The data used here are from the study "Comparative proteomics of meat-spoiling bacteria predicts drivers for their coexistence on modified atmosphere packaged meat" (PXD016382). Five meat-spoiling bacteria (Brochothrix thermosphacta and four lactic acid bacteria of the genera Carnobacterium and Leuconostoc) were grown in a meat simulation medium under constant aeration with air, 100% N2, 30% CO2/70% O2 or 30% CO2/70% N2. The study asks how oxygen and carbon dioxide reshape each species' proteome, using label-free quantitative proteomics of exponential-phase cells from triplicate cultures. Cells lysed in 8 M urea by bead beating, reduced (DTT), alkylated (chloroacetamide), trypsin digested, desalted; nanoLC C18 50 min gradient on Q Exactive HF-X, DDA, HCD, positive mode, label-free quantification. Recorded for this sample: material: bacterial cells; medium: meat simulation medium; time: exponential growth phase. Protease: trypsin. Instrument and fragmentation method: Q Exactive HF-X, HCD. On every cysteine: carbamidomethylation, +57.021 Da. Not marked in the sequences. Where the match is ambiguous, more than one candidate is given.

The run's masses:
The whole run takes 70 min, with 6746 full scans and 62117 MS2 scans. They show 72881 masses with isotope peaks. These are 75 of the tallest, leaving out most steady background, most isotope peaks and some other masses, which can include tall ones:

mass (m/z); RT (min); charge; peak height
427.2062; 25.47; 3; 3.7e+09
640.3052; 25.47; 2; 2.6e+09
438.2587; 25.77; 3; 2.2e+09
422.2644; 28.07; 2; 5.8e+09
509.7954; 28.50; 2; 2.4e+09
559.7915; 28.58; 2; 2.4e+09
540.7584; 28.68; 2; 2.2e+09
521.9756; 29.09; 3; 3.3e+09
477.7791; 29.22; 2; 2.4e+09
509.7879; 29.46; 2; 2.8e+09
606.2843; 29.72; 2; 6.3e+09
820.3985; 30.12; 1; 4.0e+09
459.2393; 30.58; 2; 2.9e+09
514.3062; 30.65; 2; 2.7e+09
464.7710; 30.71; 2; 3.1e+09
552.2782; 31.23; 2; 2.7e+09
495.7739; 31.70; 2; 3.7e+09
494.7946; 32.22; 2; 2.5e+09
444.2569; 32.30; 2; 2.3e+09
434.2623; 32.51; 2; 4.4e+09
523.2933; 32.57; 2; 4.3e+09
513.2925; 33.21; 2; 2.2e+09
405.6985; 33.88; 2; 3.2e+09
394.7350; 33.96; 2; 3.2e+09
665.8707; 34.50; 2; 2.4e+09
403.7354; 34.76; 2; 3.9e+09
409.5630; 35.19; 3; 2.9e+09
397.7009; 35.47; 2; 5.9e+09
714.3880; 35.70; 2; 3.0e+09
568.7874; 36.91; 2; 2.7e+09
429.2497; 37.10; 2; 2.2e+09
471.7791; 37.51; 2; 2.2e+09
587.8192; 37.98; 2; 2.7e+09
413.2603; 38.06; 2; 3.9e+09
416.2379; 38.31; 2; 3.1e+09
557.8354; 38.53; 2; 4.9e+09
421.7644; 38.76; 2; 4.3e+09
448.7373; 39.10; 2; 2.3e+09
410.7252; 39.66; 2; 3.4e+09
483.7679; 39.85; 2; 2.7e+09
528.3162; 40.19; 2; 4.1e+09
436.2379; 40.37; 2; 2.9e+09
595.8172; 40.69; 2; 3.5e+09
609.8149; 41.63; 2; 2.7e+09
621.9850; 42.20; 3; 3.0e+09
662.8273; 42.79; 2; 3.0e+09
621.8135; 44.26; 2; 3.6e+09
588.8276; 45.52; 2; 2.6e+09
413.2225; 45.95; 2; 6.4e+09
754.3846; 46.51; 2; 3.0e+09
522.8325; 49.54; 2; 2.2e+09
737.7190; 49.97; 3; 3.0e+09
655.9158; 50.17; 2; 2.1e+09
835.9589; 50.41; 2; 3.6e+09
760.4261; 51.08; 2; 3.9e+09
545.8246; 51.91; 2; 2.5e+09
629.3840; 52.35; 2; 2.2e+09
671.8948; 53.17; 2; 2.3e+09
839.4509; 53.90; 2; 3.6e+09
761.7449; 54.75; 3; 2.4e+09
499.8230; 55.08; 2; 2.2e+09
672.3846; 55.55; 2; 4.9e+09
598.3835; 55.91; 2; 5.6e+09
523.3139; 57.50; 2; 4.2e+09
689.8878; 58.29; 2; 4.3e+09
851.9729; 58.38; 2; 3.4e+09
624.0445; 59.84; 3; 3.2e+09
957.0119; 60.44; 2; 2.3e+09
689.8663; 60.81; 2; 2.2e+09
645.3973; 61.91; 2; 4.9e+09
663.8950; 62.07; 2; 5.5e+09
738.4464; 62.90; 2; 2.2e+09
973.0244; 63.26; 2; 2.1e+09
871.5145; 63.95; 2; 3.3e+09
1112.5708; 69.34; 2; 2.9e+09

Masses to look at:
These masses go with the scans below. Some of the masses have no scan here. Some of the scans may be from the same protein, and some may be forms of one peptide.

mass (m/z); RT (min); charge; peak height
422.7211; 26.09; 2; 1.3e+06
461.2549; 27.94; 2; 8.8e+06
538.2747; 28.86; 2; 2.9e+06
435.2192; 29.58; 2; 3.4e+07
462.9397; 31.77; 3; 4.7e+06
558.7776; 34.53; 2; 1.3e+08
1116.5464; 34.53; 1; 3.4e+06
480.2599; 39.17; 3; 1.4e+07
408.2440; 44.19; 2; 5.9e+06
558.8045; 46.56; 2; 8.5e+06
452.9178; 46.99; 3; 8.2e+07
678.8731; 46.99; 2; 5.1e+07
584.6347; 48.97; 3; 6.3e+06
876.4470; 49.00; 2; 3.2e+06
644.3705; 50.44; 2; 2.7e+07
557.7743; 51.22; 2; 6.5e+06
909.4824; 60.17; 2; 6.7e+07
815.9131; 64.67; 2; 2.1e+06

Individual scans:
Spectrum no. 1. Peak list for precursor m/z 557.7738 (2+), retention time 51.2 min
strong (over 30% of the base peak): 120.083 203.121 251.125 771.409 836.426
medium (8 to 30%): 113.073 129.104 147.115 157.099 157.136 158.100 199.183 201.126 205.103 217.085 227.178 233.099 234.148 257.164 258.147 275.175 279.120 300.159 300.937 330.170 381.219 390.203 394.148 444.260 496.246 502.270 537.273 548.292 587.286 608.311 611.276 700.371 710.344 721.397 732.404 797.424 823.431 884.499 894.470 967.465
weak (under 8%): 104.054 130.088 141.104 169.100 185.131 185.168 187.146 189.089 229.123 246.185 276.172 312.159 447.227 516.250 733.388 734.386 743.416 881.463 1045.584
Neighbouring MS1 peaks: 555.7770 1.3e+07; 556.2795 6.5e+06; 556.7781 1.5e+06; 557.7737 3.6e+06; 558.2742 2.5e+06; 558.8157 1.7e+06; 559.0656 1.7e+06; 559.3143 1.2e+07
Annotated peaks: {"120.083": "immonium F", "251.125": "a2", "836.426": "y7", "394.148": "b3", "275.175": "y2", "608.311": "y5", "129.104": "y1-H2O", "258.147": "y2-NH3", "537.273": "y4", "390.203": "y3", "721.397": "y6", "147.115": "y1", "967.465": "y8", "300.159": "internal DLA", "279.120": "b2", "257.164": "y2-H2O", "157.136": "internal LA-CO", "201.126": "internal DL-CO", "185.131": "internal LA", "130.088": "y1-NH3", "229.123": "internal DL", "104.054": "immonium M", "447.227": "internal DLAF"}
Proposed sequence: FMDLAFDQK
Match probability: 99%
Protein: Spermidine/putrescine ABC transporter substrate-binding protein (CKN69_06885, A0A7Z8CYE8)

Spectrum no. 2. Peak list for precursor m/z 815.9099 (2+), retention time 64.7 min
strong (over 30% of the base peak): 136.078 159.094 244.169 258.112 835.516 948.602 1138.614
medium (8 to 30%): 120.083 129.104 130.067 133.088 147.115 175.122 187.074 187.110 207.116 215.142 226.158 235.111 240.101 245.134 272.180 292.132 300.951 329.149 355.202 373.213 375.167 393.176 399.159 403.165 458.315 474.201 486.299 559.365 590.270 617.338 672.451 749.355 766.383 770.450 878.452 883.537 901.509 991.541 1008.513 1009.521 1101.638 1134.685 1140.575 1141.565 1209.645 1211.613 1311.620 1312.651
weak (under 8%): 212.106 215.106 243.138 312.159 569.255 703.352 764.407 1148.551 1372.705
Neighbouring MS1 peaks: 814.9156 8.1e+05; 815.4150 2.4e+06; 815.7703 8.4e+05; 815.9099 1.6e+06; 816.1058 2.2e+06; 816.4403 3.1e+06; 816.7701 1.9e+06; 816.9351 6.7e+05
Annotated peaks: {"136.078": "immonium Y", "244.169": "y2", "258.112": "b3", "1138.614": "y9", "235.111": "internal AY", "878.452": "y7", "403.165": "b4-H2O", "991.541": "y8", "1209.645": "y10", "207.116": "internal AY-CO", "355.202": "y3-H2O", "129.104": "y1-H2O", "187.074": "b2", "120.083": "immonium F", "474.201": "b5-H2O", "147.115": "y1", "245.134": "internal ML", "226.158": "y2-H2O", "240.101": "b3-H2O", "486.299": "y4", "617.338": "y5", "373.213": "y3", "292.132": "internal GAY", "215.142": "internal LE-CO", "764.407": "y6", "1372.705": "y11", "243.138": "internal LE"}
Proposed sequence: EGAYAFINFMLEPK at M+1
Match probability: 90%
Protein: Spermidine/putrescine ABC transporter substrate-binding protein (CKN69_06885, A0A7Z8CYE8)

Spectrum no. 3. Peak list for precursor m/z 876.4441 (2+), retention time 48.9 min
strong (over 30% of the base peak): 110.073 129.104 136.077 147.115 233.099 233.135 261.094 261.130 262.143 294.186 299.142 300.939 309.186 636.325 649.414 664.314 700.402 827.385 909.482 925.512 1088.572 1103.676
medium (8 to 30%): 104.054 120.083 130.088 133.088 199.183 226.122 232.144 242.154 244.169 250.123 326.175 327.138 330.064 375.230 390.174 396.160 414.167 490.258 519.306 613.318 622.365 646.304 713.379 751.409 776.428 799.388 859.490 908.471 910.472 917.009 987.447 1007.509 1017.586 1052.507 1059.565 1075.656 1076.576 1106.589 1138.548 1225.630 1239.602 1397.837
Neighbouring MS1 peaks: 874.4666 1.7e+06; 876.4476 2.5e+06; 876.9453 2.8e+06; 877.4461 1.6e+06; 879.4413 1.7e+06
Annotated peaks: {"925.512": "y8", "700.402": "y6", "827.385": "b6", "147.115": "y1", "664.314": "b5", "1088.572": "y9", "136.077": "immonium Y", "262.143": "y2", "129.104": "y1-H2O", "299.142": "a2", "636.325": "a5", "110.073": "immonium H", "414.167": "b3", "908.471": "y8-NH3", "1052.507": "b8", "130.088": "y1-NH3", "326.175": "internal PLD", "375.230": "y3", "613.318": "y10^2+", "490.258": "y4", "1225.630": "y10", "327.138": "b2", "799.388": "a6", "226.122": "internal PQ", "396.160": "b3-H2O", "713.379": "y12^2+", "646.304": "b5-H2O"}
Proposed sequence: YYSLHYPQPLDIDK
Match probability: 99%
Protein: tRNA pseudouridine synthase A (truA, A0A4R9CI54)

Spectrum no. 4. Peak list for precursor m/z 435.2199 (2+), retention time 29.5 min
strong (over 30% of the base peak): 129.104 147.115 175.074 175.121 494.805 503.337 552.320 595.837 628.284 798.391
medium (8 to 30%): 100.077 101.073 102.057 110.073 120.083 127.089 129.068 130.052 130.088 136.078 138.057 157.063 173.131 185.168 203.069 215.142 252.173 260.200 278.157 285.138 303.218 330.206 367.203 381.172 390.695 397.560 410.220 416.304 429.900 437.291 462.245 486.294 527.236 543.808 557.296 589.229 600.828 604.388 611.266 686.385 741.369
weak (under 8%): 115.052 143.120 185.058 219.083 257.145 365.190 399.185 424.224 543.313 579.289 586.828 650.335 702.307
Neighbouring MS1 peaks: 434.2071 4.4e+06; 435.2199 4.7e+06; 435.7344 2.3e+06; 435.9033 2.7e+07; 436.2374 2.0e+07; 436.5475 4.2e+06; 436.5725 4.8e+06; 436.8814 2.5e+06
Annotated peaks: {"628.284": "y5", "129.104": "y1-H2O", "147.115": "y1", "798.391": "y7", "136.078": "immonium Y", "527.236": "y4", "130.088": "y1-NH3", "129.068": "b2", "741.369": "y6", "367.203": "y3", "101.073": "a2", "390.695": "y7-H2O^2+"}
Proposed sequence: AGLTCGYK
Match probability: 99%
Protein: PepSY domain-containing protein (CKN69_08380, A0A7Z8G3Y6)

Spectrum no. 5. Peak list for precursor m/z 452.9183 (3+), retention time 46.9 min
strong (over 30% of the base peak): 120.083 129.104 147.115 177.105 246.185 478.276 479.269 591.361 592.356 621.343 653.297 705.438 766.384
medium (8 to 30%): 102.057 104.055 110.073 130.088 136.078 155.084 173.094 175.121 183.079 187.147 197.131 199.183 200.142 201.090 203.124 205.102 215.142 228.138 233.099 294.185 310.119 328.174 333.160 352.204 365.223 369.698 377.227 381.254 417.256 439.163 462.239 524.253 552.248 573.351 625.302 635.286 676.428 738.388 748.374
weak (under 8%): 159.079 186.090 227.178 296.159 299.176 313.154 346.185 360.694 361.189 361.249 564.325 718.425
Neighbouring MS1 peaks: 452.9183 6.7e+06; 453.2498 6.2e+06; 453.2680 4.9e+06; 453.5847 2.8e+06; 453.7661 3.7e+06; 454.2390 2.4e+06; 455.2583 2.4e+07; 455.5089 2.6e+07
Annotated peaks: {"653.297": "b6", "478.276": "y4", "147.115": "y1", "591.361": "y5", "246.185": "y2", "129.104": "y1-H2O", "766.384": "b7", "233.099": "internal TM", "130.088": "y1-NH3", "439.163": "internal HGDE", "377.227": "y3", "524.253": "b5", "328.174": "internal LTM-H2O", "199.183": "internal IL-CO", "205.102": "internal TM-CO", "187.147": "a2", "110.073": "immonium H", "352.204": "b3", "635.286": "b6-H2O", "310.119": "internal HGD", "102.057": "immonium E", "625.302": "a6", "573.351": "y5-H2O", "104.055": "immonium M", "215.142": "b2", "748.374": "b7-H2O", "197.131": "b2-H2O", "738.388": "a7", "227.178": "internal IL", "346.185": "internal LTM"}
Proposed sequence: TIHGDEILTMVK
Match probability: 99%
Protein: PepSY domain-containing protein (CKN69_08380, A0A7Z8G3Y6)
Apparently also in the isolation window: EALINAFK, charge 2, m/z 453.27; its peaks: b2 201.090, y2 294.185, y3 365.223, y4 479.269, y5 592.356, y6 705.438

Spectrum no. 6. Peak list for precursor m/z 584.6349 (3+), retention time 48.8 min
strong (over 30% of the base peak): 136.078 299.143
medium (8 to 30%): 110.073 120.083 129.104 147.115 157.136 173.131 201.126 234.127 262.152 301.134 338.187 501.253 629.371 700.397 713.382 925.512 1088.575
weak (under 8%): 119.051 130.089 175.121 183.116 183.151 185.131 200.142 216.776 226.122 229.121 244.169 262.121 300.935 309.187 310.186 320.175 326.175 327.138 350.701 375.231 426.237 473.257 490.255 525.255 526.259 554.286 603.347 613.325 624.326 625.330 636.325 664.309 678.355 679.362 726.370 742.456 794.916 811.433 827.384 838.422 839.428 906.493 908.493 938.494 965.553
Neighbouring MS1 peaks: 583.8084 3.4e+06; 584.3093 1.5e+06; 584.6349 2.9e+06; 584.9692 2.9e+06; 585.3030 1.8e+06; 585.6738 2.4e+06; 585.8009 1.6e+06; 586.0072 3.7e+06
Same neutral mass as scan 3, at another charge and at about the same time. Recurring here: scan 3's y1, y3, y4, y6, y8, y9, y10^2+ and y12^2+.
Annotated peaks: {"136.078": "immonium Y", "299.143": "a2", "700.397": "y6", "925.512": "y8", "338.187": "internal SLH", "501.253": "internal YSLH", "201.126": "internal SL", "110.073": "immonium H", "129.104": "y1-H2O", "147.115": "y1", "173.131": "internal SL-CO", "713.382": "y12^2+", "1088.575": "y9", "301.134": "internal HY", "229.121": "internal LD", "326.175": "internal PLD", "613.325": "y10^2+", "664.309": "b5", "130.089": "y1-NH3", "226.122": "internal PQ", "375.231": "y3", "320.175": "internal SLH-H2O", "490.255": "y4", "794.916": "y13^2+", "554.286": "internal PLDID", "327.138": "b2", "350.701": "y6^2+", "636.325": "a5", "603.347": "y5", "183.116": "internal SL-H2O", "827.384": "b6", "811.433": "y7-NH3", "908.493": "y8-NH3"}
Proposed sequence: YYSLHYPQPLDIDK
Match probability: 99%
Protein: tRNA pseudouridine synthase A (truA, A0A4R9CI54)

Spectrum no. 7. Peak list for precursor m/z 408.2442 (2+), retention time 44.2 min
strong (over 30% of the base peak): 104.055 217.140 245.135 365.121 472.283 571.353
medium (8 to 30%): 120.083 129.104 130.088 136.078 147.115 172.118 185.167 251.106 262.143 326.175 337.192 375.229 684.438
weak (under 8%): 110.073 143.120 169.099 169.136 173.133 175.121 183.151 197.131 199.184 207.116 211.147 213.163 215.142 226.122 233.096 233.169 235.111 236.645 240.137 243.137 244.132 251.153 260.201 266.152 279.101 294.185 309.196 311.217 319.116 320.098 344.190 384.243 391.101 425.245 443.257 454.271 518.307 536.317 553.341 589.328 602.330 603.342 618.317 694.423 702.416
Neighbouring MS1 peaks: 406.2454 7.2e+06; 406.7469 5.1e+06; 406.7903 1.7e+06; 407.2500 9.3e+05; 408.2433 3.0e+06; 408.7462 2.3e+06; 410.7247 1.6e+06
Annotated peaks: {"217.140": "a2", "472.283": "y4", "245.135": "b2", "571.353": "y5", "104.055": "immonium M", "262.143": "y2", "147.115": "y1", "129.104": "y1-H2O", "326.175": "internal PLD", "684.438": "y6", "130.088": "y1-NH3", "185.167": "internal LV-CO", "375.229": "y3", "197.131": "internal VP", "183.151": "internal PL-CO", "553.341": "y5-H2O", "454.271": "y4-H2O", "211.147": "internal PL", "425.245": "internal VPLD", "213.163": "internal LV", "244.132": "y2-H2O", "169.136": "internal VP-CO", "236.645": "y4^2+"}
Proposed sequence: MLVPLDK
Match probability: 99%
Protein: Spermidine/putrescine ABC transporter substrate-binding protein (CKN69_06885, A0A7Z8CYE8)

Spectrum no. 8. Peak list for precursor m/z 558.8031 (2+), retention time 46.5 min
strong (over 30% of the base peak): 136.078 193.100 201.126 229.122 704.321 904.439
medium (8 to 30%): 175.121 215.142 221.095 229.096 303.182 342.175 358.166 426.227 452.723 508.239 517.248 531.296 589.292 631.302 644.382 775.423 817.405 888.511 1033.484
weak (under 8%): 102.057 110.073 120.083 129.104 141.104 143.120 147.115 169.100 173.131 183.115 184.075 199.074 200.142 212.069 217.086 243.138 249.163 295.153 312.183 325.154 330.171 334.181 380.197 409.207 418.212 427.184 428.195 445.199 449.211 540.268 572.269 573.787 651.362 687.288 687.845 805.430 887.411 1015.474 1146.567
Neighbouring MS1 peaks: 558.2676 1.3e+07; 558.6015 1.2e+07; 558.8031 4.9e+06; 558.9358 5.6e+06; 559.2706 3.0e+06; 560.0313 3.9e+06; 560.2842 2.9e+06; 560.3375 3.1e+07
Annotated peaks: {"229.096": "b2", "775.423": "y7", "175.121": "y1", "644.382": "y6", "531.296": "y5", "303.182": "y3", "888.511": "y8", "212.069": "b2-NH3", "418.212": "y4", "325.154": "b3-NH3"}
Proposed sequence: NNLMLIDGAR
Match probability: 99%
Protein: Spermidine/putrescine ABC transporter substrate-binding protein (CKN69_06885, A0A7Z8CYE8)

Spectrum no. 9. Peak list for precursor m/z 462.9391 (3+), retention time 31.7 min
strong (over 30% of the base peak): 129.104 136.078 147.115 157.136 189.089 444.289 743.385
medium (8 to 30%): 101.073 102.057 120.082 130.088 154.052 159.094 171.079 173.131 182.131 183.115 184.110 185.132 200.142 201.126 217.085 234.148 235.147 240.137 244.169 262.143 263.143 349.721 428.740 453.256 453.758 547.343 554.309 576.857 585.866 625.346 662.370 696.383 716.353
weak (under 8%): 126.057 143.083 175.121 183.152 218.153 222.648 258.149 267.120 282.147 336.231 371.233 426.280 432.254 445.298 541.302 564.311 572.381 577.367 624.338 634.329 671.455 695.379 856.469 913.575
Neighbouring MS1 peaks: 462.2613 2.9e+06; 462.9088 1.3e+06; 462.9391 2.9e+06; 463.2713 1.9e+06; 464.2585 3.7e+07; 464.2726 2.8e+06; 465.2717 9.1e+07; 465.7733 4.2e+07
Annotated peaks: {"129.104": "y1-H2O", "444.289": "y4", "147.115": "y1", "189.089": "a2", "130.088": "y1-NH3", "217.085": "b2", "234.148": "y2", "585.866": "y10^2+", "716.353": "b6", "576.857": "y10-H2O^2+", "102.057": "immonium E", "336.231": "y6^2+", "572.381": "y5", "426.280": "y4-H2O", "222.648": "y4^2+", "671.455": "y6", "371.233": "internal EKL"}
Proposed sequence: SEEKLEVKPLSK
Match probability: 99%
Protein: DUF3899 domain-containing protein (CKN69_08180, A0A5F0N1L2)

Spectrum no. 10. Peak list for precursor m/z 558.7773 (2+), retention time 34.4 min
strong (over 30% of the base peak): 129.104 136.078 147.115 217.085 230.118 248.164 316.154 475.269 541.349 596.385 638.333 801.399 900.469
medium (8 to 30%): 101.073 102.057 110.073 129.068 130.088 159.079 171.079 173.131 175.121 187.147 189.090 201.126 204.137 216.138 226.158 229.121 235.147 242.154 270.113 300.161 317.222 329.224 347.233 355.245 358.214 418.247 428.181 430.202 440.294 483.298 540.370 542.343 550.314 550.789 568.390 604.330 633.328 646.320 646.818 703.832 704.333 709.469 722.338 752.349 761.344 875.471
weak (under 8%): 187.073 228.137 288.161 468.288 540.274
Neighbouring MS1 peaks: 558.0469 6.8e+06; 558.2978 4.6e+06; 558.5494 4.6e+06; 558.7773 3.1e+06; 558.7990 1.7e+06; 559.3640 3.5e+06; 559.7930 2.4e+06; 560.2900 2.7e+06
Annotated peaks: {"638.333": "y6", "801.399": "y7", "217.085": "b2", "475.269": "y5", "316.154": "b3", "136.078": "immonium Y", "900.469": "y8", "175.121": "y1", "189.090": "a2", "418.247": "y4", "288.161": "a3"}
Proposed sequence: TDVYYGGVSR
Match probability: 99%
Protein: PepSY domain-containing protein (CKN69_08380, A0A7Z8G3Y6)

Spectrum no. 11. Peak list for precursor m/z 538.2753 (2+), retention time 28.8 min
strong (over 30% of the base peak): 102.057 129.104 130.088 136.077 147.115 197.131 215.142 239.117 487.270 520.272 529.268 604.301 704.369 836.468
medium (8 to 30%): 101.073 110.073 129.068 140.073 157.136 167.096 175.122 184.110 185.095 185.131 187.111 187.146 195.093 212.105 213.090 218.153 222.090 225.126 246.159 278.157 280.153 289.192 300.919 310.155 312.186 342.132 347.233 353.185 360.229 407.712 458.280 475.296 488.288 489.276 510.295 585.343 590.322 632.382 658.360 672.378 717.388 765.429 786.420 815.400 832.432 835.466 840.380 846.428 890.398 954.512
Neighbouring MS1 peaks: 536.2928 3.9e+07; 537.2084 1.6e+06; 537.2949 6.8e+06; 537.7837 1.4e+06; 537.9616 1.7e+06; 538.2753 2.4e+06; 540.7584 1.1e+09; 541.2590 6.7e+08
Annotated peaks: {"529.268": "p-H2O^2+", "147.115": "y1", "129.104": "y1-H2O", "604.301": "y6", "130.088": "y1-NH3", "102.057": "immonium E", "101.073": "a1", "717.388": "y7", "218.153": "y2", "846.428": "y8", "489.276": "y5", "360.229": "y4", "213.090": "b2-NH3", "212.105": "b2-H2O", "289.192": "y3", "342.132": "b3-NH3", "840.380": "b8-H2O"}
Proposed sequence: QTELDEAAAK
Match probability: 99%
Protein: Spermidine/putrescine ABC transporter substrate-binding protein (CKN69_06885, A0A7Z8CYE8)
Apparently also in the isolation window: LTSNKNPANSPIEAR, charge 3, m/z 537.96; its peaks: y1 175.122, b2 215.142, y2 246.159, y4 488.288, y5 585.343, b6 658.360, y6 672.378, y7 786.420, y9 954.512

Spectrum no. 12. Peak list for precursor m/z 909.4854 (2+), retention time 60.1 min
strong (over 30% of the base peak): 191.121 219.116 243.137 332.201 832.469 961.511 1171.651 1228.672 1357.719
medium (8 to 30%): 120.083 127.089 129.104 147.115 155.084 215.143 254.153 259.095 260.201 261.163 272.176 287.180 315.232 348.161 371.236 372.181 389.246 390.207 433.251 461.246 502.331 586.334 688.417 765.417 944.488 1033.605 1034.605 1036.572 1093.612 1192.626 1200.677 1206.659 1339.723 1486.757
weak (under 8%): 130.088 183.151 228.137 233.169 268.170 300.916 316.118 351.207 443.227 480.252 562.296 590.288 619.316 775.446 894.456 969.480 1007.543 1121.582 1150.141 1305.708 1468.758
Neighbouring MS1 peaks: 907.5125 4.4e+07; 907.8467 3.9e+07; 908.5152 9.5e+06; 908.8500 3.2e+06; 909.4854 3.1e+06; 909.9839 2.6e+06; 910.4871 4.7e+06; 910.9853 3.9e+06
Annotated peaks: {"219.116": "b2", "1228.672": "y11", "1171.651": "y10", "243.137": "internal LE", "832.469": "y7", "332.201": "b3", "1357.719": "y12", "191.121": "a2", "961.511": "y8", "120.083": "immonium F", "260.201": "y2", "372.181": "internal LEE", "461.246": "b4", "1486.757": "y13", "389.246": "y3", "155.084": "internal GP", "147.115": "y1", "502.331": "y4", "215.143": "internal LE-CO", "371.236": "y3-H2O", "586.334": "y10^2+", "259.095": "internal EE", "433.251": "a4", "688.417": "y5", "261.163": "internal FL", "127.089": "internal GP-CO", "129.104": "y1-H2O", "944.488": "y8-NH3", "390.207": "internal FLE", "590.288": "b5", "316.118": "internal EEG", "562.296": "a5", "233.169": "internal FL-CO", "130.088": "y1-NH3", "775.446": "y6", "268.170": "internal GPI", "1468.758": "y13-H2O"}
Proposed sequence: AFLEEGPIEGSWIELK
Match probability: 99%
Protein: PepSY domain-containing protein (CKN69_08380, A0A7Z8G3Y6)

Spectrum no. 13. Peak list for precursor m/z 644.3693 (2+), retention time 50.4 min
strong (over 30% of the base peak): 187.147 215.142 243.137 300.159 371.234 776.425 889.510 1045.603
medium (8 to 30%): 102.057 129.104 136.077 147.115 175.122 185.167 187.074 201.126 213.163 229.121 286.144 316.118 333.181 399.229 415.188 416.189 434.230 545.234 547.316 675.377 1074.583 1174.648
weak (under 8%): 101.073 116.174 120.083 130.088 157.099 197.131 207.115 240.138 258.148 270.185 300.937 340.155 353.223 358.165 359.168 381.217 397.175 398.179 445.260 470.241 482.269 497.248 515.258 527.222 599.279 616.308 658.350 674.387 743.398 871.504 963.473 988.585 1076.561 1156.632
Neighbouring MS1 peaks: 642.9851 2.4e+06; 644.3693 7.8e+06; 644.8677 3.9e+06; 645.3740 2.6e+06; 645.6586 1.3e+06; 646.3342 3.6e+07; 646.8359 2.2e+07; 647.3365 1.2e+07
Annotated peaks: {"215.142": "a2", "1045.603": "y10", "889.510": "y8", "243.137": "b2", "300.159": "b3", "776.425": "y7", "371.234": "a4", "1174.648": "y11", "399.229": "b4", "434.230": "y4", "129.104": "y1-H2O", "187.074": "internal EG", "286.144": "internal EGV", "547.316": "y5", "675.377": "y6", "185.167": "internal VL-CO", "333.181": "y3", "213.163": "internal VL", "147.115": "y1", "102.057": "immonium E", "988.585": "y9", "157.099": "internal GV", "258.148": "y2-H2O", "658.350": "y6-NH3", "130.088": "y1-NH3", "871.504": "y8-H2O", "1156.632": "y11-H2O", "270.185": "internal GVL", "101.073": "immonium Q", "381.217": "b4-H2O", "445.260": "y8^2+"}
Proposed sequence: IEGVLTQLTGEK
Match probability: 99%
Protein: tRNA pseudouridine synthase A (truA, A0A4R9CI54)

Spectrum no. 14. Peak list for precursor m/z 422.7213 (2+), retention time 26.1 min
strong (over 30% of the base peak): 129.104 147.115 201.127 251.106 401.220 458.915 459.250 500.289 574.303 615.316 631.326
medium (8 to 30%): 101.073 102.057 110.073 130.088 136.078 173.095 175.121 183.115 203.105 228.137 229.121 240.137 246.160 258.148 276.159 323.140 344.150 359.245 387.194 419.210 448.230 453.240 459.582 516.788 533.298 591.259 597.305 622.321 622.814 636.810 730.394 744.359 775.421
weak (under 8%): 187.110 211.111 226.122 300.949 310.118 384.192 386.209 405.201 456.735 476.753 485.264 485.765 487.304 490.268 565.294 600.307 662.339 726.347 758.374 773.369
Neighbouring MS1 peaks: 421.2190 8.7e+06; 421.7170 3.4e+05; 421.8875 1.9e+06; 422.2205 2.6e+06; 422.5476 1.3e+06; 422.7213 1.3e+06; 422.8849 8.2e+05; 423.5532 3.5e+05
Annotated peaks: {"615.316": "y5", "201.127": "a2", "401.220": "y3", "500.289": "y4", "102.057": "immonium E", "744.359": "y6", "175.121": "y1", "229.121": "b2", "344.150": "b3", "597.305": "y5-H2O", "384.192": "y3-NH3", "211.111": "b2-H2O", "726.347": "y6-H2O"}
Proposed sequence: VEDVPER at M+1
Match probability: 98%
Protein: tRNA pseudouridine synthase A (truA, A0A4R9CI54)

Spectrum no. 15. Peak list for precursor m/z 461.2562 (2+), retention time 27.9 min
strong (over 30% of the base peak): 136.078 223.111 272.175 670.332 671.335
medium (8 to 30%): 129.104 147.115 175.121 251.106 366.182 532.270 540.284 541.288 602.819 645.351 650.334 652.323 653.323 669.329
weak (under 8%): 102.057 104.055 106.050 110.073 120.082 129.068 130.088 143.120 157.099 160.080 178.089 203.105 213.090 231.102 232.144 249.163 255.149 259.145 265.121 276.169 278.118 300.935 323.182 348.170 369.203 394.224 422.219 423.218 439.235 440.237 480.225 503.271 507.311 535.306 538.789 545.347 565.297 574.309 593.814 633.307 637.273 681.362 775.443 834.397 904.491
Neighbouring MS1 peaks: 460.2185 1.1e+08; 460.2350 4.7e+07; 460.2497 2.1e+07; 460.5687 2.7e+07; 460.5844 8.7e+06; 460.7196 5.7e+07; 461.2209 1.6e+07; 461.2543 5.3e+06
Annotated peaks: {"272.175": "y2", "175.121": "y1", "650.334": "b6", "366.182": "internal HID", "110.073": "immonium H", "422.219": "b4", "394.224": "a4", "143.120": "a2", "480.225": "internal NHID", "633.307": "b6-NH3", "255.149": "y2-NH3", "535.306": "b5", "507.311": "a5"}
Proposed sequence: GLNHIDPR
Match probability: 60%
Protein: Spermidine/putrescine ABC transporter substrate-binding protein (CKN69_06885, A0A7Z8CYE8), if the peptide is right
Apparently also in the isolation window: GGYLYHGR, charge 2, m/z 461.74; its peaks: y2 232.144, b3 278.118, y3 369.203, y4 532.270, y5 645.351

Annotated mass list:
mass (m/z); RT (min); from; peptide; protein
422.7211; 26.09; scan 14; VEDVPER at M+1; truA
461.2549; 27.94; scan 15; GLNHIDPR (uncertain); Spermidine/putrescine ABC transporter substrate-binding protein (A0A7Z8CYE8), if the peptide is right
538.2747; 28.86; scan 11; QTELDEAAAK; Spermidine/putrescine ABC transporter substrate-binding protein (A0A7Z8CYE8)
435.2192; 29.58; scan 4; AGLTCGYK; PepSY domain-containing protein (A0A7Z8G3Y6)
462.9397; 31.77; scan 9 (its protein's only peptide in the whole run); SEEKLEVKPLSK; DUF3899 domain-containing protein (A0A5F0N1L2) (rests on one peptide)
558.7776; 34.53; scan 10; TDVYYGGVSR; PepSY domain-containing protein (A0A7Z8G3Y6)
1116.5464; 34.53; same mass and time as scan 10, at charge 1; TDVYYGGVSR; PepSY domain-containing protein (A0A7Z8G3Y6)
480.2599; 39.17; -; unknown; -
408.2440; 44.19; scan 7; MLVPLDK; Spermidine/putrescine ABC transporter substrate-binding protein (A0A7Z8CYE8)
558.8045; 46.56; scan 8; NNLMLIDGAR; Spermidine/putrescine ABC transporter substrate-binding protein (A0A7Z8CYE8)
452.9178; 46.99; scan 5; TIHGDEILTMVK; PepSY domain-containing protein (A0A7Z8G3Y6)
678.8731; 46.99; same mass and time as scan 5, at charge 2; TIHGDEILTMVK; PepSY domain-containing protein (A0A7Z8G3Y6)
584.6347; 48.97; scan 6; YYSLHYPQPLDIDK; truA
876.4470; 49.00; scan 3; YYSLHYPQPLDIDK; truA
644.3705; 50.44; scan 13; IEGVLTQLTGEK; truA
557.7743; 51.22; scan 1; FMDLAFDQK; Spermidine/putrescine ABC transporter substrate-binding protein (A0A7Z8CYE8)
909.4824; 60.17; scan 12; AFLEEGPIEGSWIELK; PepSY domain-containing protein (A0A7Z8G3Y6)
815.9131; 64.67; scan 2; EGAYAFINFMLEPK at M+1; Spermidine/putrescine ABC transporter substrate-binding protein (A0A7Z8CYE8)

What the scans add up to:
- Scans 1, 2, 7, 8 and 11: 5 peptides of Spermidine/putrescine ABC transporter substrate-binding protein (CKN69_06885, A0A7Z8CYE8). These scans cover residues 102-108, 121-129, 168-177, 196-205 and 276-289 of its 357 residues. Scan 15 may belong here too.
- Scans 3, 6, 13 and 14: 3 peptides of tRNA pseudouridine synthase A (truA, A0A4R9CI54). These scans cover residues 32-43, 93-99 and 127-140 of its 246 residues.
- Scans 4, 5, 10 and 12: 4 peptides of PepSY domain-containing protein (CKN69_08380, A0A7Z8G3Y6). These scans cover residues 20-27, 37-48, 50-65 and 76-85 of its 111 residues.